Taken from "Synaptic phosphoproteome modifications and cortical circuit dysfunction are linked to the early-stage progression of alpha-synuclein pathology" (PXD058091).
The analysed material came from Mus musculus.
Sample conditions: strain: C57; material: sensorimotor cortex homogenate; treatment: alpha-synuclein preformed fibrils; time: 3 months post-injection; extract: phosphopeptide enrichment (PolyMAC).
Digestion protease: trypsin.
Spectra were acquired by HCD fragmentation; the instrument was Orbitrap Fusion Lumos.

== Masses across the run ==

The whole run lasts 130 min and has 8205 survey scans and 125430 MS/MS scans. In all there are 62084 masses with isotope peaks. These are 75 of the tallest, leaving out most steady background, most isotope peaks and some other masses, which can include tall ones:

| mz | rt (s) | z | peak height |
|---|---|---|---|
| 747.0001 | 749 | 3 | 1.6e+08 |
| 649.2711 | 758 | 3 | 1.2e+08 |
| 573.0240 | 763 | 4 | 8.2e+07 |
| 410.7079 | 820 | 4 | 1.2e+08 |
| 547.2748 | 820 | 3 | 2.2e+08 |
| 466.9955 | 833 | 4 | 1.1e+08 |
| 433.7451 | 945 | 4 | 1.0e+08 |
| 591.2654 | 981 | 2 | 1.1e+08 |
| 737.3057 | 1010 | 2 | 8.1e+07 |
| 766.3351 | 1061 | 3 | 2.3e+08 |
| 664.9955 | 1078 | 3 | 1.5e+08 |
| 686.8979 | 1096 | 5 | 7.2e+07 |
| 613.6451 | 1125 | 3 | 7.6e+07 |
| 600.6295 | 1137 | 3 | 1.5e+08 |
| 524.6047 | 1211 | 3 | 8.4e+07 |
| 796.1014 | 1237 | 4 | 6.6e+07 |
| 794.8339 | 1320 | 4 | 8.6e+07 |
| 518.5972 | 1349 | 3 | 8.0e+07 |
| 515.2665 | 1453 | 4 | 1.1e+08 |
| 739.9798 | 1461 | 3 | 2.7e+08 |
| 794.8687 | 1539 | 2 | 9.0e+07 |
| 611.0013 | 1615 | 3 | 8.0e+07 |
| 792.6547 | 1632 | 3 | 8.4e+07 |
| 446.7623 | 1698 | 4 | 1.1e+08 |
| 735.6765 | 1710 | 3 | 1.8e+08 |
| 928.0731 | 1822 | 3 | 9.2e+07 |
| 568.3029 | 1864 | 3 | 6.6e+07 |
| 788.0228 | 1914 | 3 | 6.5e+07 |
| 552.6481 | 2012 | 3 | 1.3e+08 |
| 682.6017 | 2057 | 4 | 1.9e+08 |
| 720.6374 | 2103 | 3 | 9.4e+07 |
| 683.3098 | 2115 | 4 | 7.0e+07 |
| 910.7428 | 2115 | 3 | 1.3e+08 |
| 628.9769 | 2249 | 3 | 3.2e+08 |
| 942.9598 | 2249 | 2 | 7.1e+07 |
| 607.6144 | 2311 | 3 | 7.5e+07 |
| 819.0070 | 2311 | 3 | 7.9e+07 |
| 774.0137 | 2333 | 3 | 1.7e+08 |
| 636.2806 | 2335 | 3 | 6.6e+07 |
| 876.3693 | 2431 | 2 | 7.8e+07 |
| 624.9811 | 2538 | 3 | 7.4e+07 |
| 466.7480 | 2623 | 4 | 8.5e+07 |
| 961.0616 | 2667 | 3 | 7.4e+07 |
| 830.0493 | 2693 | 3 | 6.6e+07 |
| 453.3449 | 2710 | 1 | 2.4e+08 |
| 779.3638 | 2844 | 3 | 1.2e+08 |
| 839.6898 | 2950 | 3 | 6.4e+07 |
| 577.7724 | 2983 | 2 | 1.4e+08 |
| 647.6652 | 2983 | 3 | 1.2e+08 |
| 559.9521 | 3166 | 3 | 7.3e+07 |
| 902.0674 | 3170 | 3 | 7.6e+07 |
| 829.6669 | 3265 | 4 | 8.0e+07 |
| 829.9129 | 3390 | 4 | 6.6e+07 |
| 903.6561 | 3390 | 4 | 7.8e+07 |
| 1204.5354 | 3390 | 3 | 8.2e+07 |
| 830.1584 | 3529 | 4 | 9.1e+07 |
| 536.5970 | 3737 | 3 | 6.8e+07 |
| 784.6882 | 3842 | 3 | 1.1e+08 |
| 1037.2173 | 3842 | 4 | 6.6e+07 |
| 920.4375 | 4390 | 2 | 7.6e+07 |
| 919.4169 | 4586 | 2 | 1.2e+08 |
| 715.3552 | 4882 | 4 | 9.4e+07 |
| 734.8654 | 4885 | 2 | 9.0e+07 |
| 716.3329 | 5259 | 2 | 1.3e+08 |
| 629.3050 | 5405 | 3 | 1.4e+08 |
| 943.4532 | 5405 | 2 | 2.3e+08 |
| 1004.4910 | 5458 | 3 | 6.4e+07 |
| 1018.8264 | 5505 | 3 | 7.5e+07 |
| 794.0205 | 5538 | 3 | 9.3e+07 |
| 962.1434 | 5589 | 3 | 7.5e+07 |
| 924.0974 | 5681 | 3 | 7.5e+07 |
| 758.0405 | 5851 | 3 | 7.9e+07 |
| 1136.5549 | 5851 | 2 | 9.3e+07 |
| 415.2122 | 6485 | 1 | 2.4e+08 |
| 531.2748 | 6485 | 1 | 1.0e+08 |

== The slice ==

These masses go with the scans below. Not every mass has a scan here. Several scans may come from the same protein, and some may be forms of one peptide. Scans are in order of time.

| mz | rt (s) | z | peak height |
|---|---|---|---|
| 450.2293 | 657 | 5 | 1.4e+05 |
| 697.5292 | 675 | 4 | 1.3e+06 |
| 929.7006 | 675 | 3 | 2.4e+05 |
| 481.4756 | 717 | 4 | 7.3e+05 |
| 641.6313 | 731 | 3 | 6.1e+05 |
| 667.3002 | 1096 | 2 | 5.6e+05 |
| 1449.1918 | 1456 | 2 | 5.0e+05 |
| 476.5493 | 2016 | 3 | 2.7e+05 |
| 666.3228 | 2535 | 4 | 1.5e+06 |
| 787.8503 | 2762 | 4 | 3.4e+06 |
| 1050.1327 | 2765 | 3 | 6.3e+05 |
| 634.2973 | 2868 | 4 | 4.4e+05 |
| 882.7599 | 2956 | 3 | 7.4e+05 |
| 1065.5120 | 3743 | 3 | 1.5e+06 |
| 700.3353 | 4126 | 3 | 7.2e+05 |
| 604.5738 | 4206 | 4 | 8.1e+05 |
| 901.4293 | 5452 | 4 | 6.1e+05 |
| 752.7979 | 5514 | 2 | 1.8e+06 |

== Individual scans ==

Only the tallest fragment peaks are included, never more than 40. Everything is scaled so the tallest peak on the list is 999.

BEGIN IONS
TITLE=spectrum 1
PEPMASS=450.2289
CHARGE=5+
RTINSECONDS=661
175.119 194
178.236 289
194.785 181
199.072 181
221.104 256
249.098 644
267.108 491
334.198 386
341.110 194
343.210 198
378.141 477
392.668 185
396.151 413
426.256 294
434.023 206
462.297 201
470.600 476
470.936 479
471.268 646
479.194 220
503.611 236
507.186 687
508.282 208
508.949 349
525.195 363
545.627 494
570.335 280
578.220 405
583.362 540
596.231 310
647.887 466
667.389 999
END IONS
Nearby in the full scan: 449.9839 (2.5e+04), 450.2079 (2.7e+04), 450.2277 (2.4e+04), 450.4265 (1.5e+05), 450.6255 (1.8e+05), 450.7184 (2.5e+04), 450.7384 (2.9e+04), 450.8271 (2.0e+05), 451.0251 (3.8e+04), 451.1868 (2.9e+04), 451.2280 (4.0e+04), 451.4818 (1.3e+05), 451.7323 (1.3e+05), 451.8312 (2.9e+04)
Peak identities:
175.119  y1
343.210  y3
471.268  y4
570.335  y5
667.389  y6
334.198  y6++
462.297  y8++
583.362  y11++
647.887  y12++
508.282  y14+++
267.108  b2
396.151  b3
525.195  b4
596.231  b5
249.098  b2-H2O
378.141  b3-H2O
507.186  b4-H2O
578.220  b5-H2O
Possible sequences:
- EHEEAENNEGGKKKPVQAPR 99%

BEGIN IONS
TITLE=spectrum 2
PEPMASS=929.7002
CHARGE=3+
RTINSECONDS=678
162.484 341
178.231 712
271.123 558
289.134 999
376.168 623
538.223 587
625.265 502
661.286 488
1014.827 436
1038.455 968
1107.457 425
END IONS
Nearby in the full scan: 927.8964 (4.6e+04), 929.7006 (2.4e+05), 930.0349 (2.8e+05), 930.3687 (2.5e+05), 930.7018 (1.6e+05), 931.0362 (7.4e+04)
Peak identities:
538.223  y5
625.265  y6
1038.455  y10
289.134  b2
376.168  b3
661.286  b6
1107.457  y11-H2O
271.123  b2-H2O
Possible sequences:
- C(cam)KSPTSDHVN(deam)GHC(cam)T(ph)SPTSQSC(cam)SSGK 85%

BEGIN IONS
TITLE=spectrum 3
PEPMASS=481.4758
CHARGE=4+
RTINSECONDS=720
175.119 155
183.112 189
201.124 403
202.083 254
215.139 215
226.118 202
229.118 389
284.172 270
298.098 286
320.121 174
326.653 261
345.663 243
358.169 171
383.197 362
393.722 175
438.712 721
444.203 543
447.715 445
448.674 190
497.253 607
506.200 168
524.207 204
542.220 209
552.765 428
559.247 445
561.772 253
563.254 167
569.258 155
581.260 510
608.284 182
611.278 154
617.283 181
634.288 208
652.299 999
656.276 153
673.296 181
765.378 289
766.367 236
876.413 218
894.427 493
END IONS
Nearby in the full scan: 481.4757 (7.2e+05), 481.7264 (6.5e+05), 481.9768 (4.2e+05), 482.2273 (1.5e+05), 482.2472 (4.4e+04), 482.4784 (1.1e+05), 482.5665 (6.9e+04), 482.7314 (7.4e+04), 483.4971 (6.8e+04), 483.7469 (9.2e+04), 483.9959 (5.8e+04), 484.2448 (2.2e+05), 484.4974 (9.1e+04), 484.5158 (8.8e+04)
Peak identities:
284.172  y2
444.203  y3
581.260  y4
652.299  y5
326.653  y5++
765.378  y6
383.197  y6++
894.427  y7
447.715  y7++
497.253  y8++
561.772  y9++
202.083  b2
559.247  b6
673.296  b7
563.254  y4-H2O
876.413  y7-H2O
438.712  y7-H2O++
552.765  y9-H2O++
617.283  y10-NH3++
542.220  b6-NH3
201.124  internal EV-CO
229.118  internal EV
298.098  internal HC(cam)
358.169  internal NKN(deam)
Possible sequences:
- SNKN(deam)GGNQEVEIAHC(cam)HK 85%

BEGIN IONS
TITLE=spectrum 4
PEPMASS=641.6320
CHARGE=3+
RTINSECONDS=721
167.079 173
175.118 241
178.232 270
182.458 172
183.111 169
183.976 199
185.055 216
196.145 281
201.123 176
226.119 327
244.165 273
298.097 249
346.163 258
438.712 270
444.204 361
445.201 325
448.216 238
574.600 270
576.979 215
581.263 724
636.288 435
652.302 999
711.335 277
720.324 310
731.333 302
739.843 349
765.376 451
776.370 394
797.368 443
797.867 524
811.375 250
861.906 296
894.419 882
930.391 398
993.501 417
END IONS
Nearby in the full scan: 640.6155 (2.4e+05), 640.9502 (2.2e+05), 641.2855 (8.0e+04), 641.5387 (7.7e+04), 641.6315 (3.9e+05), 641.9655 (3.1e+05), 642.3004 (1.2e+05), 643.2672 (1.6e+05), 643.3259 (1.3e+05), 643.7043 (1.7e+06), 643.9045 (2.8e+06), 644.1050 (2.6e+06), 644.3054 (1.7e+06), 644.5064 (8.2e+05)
Same neutral mass as scan 3, at another charge and at about the same time. Recurring here: that scan's y3, y4, y5, y6 and y7.
Peak identities:
444.204  y3
581.263  y4
652.302  y5
765.376  y6
894.419  y7
993.501  y8
711.335  y12++
739.843  y13++
797.368  y14++
445.201  b4
930.391  b9
636.288  b12++
438.712  y7-H2O++
185.055  b2-NH3
731.333  b14-H2O++
298.097  internal HC(cam)
797.867  y14++ isotope
Possible sequences:
- SNKN(deam)GGNQEVEIAHC(cam)HK 95%

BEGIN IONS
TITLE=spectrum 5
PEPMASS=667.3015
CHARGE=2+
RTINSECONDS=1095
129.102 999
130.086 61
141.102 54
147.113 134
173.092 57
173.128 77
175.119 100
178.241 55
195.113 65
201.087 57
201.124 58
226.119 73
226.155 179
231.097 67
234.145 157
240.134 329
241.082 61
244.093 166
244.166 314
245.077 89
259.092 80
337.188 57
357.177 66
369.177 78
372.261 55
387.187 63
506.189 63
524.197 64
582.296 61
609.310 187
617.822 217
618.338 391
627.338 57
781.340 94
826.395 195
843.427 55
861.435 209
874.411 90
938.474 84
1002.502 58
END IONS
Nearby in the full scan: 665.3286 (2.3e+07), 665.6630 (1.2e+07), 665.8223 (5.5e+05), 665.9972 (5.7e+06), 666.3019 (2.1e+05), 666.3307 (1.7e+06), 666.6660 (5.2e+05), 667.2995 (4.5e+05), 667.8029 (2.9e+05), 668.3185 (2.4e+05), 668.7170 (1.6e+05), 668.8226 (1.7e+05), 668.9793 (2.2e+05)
Peak identities:
147.113  y1
234.145  y2
129.102  y1-H2O
130.086  y1-NH3
861.435  y8-H3PO4
244.093  b3-H2O
357.177  b4-H2O
Possible sequences:
- SSSISS(ph)IDKDSK 45%
- SSSIS(ph)SIDKDSK 30%
- S(ph)SSISSIDKDSK 5%
These differ only in where the modification sits.

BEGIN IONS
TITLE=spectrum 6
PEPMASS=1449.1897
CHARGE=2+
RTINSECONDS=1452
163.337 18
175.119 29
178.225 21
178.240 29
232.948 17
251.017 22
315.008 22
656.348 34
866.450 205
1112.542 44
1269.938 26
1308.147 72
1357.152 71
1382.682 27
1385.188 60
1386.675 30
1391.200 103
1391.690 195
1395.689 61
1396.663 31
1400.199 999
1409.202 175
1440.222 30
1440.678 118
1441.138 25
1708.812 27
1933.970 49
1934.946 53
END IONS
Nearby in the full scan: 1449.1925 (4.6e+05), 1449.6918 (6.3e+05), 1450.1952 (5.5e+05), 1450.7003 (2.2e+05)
Peak identities:
175.119  y1
656.348  y5
1112.542  y10
1395.689  y13
1708.812  y16
1933.970  y18
1357.152  y24++
1308.147  y24-H3PO4++
1396.663  y25-H2O++
866.450  b8-H3PO4
1400.199  precursor-H3PO4++
1440.678  precursor-NH3++
Possible sequences:
- SPSQQRLS(ph)PQGQQPVSPQSGSPQQQR 70%
- S(ph)PSQQRLSPQGQQPVSPQSGSPQQQR 10%
- SPS(ph)QQRLSPQGQQPVSPQSGSPQQQR 5%
These differ only in where the modification sits.

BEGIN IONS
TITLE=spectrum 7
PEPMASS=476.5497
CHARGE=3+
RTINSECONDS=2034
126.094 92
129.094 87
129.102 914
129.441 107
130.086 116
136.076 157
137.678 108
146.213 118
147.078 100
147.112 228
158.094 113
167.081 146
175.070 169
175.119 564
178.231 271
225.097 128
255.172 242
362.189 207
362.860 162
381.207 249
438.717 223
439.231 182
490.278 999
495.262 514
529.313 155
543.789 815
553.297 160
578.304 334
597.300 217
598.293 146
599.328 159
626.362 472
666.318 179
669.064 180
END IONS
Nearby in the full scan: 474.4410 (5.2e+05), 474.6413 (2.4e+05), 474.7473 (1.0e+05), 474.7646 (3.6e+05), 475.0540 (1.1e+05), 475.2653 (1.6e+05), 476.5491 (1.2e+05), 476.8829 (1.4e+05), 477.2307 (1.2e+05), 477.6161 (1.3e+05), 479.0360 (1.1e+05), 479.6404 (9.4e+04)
Peak identities:
175.119  y1
490.278  y4
381.207  y6++
438.717  y7++
495.262  y8++
543.789  y9++
362.860  y9+++
175.070  b2
158.094  y1-NH3
578.304  y10-H3PO4++
147.078  a2
597.300  internal PLDRD
Possible sequences:
- SSS(ph)PLDRDPAFR 98%

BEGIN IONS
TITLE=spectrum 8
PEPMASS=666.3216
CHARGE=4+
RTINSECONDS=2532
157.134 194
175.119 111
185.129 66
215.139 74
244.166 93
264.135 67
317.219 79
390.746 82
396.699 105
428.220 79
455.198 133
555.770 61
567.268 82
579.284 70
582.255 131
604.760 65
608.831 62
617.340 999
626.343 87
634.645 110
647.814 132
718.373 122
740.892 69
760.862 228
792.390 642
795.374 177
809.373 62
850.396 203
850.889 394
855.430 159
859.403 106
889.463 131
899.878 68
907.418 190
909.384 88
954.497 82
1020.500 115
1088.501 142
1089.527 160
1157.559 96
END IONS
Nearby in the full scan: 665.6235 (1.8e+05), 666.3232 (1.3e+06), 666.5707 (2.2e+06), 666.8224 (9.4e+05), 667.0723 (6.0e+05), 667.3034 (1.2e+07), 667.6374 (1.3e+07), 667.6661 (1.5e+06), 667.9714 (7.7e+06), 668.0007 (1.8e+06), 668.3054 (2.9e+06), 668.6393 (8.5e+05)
Peak identities:
317.219  y3
718.373  y7
855.430  y8
428.220  y8++
954.497  y9
740.892  y14++
Possible sequences:
- KS(ph)SSSVHLM(ox)EPQTTVVHNATDGIK 15%
- KSSSS(ph)VHLM(ox)EPQTTVVHNATDGIK 15%
- KSSS(ph)SVHLM(ox)EPQTTVVHNATDGIK 15%
- KSS(ph)SSVHLM(ox)EPQTTVVHNATDGIK 10%
These differ only in where the modification sits.

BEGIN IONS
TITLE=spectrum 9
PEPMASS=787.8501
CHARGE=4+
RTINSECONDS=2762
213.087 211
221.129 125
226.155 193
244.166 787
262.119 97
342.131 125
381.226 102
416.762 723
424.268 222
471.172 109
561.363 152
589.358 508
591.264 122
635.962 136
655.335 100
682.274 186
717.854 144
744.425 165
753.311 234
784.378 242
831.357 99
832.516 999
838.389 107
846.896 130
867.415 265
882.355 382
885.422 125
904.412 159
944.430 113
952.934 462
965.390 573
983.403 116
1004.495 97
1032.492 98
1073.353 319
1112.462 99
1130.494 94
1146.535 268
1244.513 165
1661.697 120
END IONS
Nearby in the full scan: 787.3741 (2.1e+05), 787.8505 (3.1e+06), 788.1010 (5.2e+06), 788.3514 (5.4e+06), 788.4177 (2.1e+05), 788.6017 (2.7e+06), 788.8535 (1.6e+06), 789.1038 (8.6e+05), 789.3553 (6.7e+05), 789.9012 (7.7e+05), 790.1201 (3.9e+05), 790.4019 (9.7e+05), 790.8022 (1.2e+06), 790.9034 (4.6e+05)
Peak identities:
244.166  y2
381.226  y3
832.516  y7
416.762  y7++
717.854  y12++
846.896  y14++
904.412  y15++
952.934  y16++
682.274  b5
753.311  b6
882.355  b7
983.403  b8
1244.513  b10
226.155  y2-H2O
838.389  y14-NH3++
944.430  y16-NH3++
424.268  b4-H3PO4
655.335  b6-H3PO4
784.378  b7-H3PO4
885.422  b8-H3PO4
965.390  b8-H2O
1032.492  b9-H3PO4
1112.462  b9-H2O
1146.535  b10-H3PO4
213.087  internal PD
262.119  internal FN
342.131  internal PDE
471.172  internal PDEE
589.358  internal PRVVH
Possible sequences:
- RVS(ph)VC(cam)AETFNPDEEEEDNDPRVVHPK 99%

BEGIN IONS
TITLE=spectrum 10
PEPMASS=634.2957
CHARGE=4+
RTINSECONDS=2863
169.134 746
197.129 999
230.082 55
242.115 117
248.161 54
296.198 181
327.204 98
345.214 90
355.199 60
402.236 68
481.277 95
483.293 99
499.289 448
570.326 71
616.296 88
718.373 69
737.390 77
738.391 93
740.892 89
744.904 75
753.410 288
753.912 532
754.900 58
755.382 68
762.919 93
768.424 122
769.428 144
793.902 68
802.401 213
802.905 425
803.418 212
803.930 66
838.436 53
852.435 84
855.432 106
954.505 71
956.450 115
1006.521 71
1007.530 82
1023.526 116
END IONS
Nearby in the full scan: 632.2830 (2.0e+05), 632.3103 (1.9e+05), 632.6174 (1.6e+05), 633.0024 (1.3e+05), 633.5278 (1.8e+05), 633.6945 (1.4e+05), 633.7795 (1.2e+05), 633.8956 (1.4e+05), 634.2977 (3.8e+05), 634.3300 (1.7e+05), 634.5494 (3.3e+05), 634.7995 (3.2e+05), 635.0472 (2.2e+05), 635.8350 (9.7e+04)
Peak identities:
718.373  y7
855.432  y8
954.505  y9
740.892  y14++
Possible sequences:
- S(ph)SSSVHLM(ox)EPQTTVVHNATDGIK 30%
- SS(ph)SSVHLM(ox)EPQTTVVHNATDGIK 10%
- SSSS(ph)VHLM(ox)EPQTTVVHNATDGIK 10%
- SSS(ph)SVHLM(ox)EPQTTVVHNATDGIK 10%
These differ only in where the modification sits.

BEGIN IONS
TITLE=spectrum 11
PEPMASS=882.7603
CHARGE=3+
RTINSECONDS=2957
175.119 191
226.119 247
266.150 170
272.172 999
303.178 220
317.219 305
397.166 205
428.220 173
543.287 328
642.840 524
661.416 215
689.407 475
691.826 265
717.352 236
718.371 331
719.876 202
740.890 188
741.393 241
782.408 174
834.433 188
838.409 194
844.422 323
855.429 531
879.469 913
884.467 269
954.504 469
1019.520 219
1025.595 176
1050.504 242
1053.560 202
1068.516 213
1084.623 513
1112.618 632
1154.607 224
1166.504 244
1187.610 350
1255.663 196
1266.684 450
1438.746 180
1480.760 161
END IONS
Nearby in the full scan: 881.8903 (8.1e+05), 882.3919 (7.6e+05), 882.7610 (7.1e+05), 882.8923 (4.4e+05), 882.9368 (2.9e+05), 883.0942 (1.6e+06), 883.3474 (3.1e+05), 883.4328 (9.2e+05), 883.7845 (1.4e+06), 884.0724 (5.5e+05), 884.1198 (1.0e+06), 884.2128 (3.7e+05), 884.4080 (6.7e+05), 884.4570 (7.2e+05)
Peak identities:
317.219  y3
718.371  y7
855.429  y8
428.220  y8++
954.504  y9
1053.560  y10
1154.607  y11
1255.663  y12
1480.760  y14
740.890  y14++
397.166  b7++
1166.504  b10
838.409  y8-NH3
1068.516  b10-H3PO4
741.393  y14++ isotope
Possible sequences:
- KS(ph)SSSVHLMEPQTTVVHNATDGIK 30%
- KSSSS(ph)VHLMEPQTTVVHNATDGIK 20%
- KSSS(ph)SVHLMEPQTTVVHNATDGIK 20%
- KSS(ph)SSVHLMEPQTTVVHNATDGIK 20%
These differ only in where the modification sits.

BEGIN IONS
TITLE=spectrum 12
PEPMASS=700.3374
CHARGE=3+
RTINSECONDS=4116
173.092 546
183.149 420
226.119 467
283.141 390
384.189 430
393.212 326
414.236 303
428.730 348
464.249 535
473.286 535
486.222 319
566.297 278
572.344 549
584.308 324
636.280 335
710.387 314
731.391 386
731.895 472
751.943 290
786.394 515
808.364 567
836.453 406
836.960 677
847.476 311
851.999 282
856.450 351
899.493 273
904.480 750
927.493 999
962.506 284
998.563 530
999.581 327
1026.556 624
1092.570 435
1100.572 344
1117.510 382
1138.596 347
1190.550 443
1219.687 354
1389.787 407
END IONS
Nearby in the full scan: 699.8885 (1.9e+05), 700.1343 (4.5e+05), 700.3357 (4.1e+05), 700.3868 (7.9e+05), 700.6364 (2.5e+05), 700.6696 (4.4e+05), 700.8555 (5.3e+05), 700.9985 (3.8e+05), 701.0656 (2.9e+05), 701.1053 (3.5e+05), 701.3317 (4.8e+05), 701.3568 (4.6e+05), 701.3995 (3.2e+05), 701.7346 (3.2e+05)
Peak identities:
904.480  y8
1138.596  y10
226.119  b2-H2O
283.141  b3-H2O
Possible sequences:
- DKGPAT(ph)PDVPHPDDLIGFK 60%

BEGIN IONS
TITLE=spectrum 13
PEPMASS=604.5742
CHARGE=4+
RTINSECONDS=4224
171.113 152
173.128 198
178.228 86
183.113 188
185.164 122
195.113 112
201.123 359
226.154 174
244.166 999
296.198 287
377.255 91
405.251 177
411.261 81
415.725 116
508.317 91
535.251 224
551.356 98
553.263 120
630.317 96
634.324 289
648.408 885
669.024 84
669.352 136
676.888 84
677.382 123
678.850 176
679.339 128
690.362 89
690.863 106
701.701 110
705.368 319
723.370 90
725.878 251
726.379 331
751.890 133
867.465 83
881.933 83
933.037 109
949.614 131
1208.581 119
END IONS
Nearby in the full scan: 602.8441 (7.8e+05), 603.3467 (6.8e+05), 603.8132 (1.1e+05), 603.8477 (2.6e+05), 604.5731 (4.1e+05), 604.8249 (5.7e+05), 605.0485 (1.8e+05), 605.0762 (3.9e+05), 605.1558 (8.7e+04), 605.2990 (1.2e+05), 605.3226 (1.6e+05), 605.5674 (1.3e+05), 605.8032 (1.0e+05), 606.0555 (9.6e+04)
Peak identities:
244.166  y2
551.356  y5
648.408  y6
690.362  y12++
725.878  y13++
201.123  b2
411.261  b4
508.317  b5
226.154  y2-H2O
676.888  y13-H3PO4++
183.113  b2-H2O
296.198  b3-H2O
173.128  a2
171.113  internal VA
195.113  internal PP
405.251  internal IPPP
553.263  internal PPPSSS
690.863  y12++ isotope
726.379  y13++ isotope
Possible sequences:
- VTIPPPSSSVAISNHVT(ph)PPPIPK 70%
- VTIPPPSSSVAIS(ph)NHVTPPPIPK 20%
These differ only in where the modification sits.

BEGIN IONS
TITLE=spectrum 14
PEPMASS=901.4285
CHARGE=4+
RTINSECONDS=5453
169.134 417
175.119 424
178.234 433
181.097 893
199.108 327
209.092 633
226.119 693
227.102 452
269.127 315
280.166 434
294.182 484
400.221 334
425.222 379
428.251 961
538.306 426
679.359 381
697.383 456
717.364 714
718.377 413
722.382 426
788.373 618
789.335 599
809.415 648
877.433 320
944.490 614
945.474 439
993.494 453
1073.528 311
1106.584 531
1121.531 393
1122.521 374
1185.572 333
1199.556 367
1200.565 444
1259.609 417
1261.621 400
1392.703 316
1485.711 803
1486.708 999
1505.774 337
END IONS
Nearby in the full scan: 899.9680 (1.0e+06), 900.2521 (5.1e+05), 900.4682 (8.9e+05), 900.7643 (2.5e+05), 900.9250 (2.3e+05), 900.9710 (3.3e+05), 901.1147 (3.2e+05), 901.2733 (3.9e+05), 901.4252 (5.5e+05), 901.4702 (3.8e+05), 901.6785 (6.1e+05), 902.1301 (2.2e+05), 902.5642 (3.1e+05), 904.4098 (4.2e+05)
Peak identities:
175.119  y1
717.364  y6
944.490  y8
1073.528  y9
1259.609  y10
1485.711  y12
226.119  b2-NH3
428.251  internal EGIK
1486.708  y12 isotope
Possible sequences:
- NKGPS(ph)PVSSEGIKDFFSMKPEWENLNQSNVR with an M+1 precursor 45%
- NKGPSPVS(ph)SEGIKDFFSMKPEWENLNQSNVR with an M+1 precursor 5%
- NKGPSPVSSEGIKDFFS(ph)MKPEWENLNQSNVR with an M+1 precursor 5%
- NKGPSPVSS(ph)EGIKDFFSMKPEWENLNQSNVR with an M+1 precursor 5%
These differ only in where the modification sits.

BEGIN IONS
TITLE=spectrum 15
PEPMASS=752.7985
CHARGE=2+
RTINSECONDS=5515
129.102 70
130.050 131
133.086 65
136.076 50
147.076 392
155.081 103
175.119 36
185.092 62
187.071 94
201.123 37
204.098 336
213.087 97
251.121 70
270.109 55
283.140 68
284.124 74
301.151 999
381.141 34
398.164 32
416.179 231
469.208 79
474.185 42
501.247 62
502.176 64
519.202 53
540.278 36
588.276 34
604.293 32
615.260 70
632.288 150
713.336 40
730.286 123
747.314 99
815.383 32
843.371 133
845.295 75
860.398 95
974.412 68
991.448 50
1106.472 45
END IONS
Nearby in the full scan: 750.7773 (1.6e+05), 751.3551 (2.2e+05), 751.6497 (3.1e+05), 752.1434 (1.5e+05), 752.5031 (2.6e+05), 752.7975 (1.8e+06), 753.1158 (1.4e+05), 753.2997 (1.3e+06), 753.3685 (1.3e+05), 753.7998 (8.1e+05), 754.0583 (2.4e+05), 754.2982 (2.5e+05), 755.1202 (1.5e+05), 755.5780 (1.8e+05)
Peak identities:
147.076  y1
204.098  y2
301.151  y3
416.179  y4
845.295  b7
130.050  y1-NH3
187.071  y2-NH3
283.140  y3-H2O
284.124  y3-NH3
398.164  y4-H2O
519.202  b5-H3PO4
632.288  b6-H3PO4
747.314  b7-H3PO4
860.398  b8-H3PO4
991.448  b9-H3PO4
1106.472  b10-H3PO4
251.121  a2
155.081  internal PG
185.092  internal DP-CO
213.087  internal DP
270.109  internal DPG
Possible sequences:
- MFGS(ph)NLDLMDPGQ 99%

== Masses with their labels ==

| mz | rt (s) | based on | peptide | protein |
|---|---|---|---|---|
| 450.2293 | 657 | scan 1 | EHEEAENNEGGKKKPVQAPR | Slc12a5 |
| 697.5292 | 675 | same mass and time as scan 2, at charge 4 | C(cam)KSPTSDHVN(deam)GHC(cam)T(ph)SPTSQSC(cam)SSGK | Stxbp5l |
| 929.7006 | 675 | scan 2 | C(cam)KSPTSDHVN(deam)GHC(cam)T(ph)SPTSQSC(cam)SSGK | Stxbp5l |
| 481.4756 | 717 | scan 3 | SNKN(deam)GGNQEVEIAHC(cam)HK | Prkar2a |
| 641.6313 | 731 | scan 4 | SNKN(deam)GGNQEVEIAHC(cam)HK | Prkar2a |
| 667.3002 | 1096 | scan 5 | SSSISS(ph)IDKDSK (only a guess) | Stxbp5l, if the peptide is right |
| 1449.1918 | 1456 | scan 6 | SPSQQRLS(ph)PQGQQPVSPQSGSPQQQR (site uncertain) | Syn3 |
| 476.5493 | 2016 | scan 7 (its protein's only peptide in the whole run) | SSS(ph)PLDRDPAFR | Stxbp4 (rests on one peptide) |
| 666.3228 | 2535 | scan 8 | KS(ph)SSSVHLM(ox)EPQTTVVHNATDGIK (only a guess) | Camk2g, if the peptide is right |
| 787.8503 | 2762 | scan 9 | RVS(ph)VC(cam)AETFNPDEEEEDNDPRVVHPK | Prkar2a |
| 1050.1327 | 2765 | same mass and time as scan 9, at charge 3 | RVS(ph)VC(cam)AETFNPDEEEEDNDPRVVHPK | Prkar2a |
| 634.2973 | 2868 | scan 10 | S(ph)SSSVHLM(ox)EPQTTVVHNATDGIK (only a guess) | Camk2g, if the peptide is right |
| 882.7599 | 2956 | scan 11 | KS(ph)SSSVHLMEPQTTVVHNATDGIK (site uncertain) | Camk2g |
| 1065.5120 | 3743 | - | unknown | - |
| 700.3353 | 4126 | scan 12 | DKGPAT(ph)PDVPHPDDLIGFK (uncertain) | Skic2, if the peptide is right |
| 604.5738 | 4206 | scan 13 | VTIPPPSSSVAISNHVT(ph)PPPIPK (site uncertain) | Necap1 |
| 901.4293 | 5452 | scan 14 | NKGPS(ph)PVSSEGIKDFFSMKPEWENLNQSNVR with an M+1 precursor (only a guess) | Slc12a5, if the peptide is right |
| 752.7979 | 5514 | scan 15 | MFGS(ph)NLDLMDPGQ | Prkar2a |

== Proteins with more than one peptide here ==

- Scans 3, 4, 9 and 15: 3 peptides of cAMP-dependent protein kinase type II-alpha regulatory subunit (Prkar2a, P12367). These scans cover residues 94-119, 313-329 and 389-401 of its 401 residues.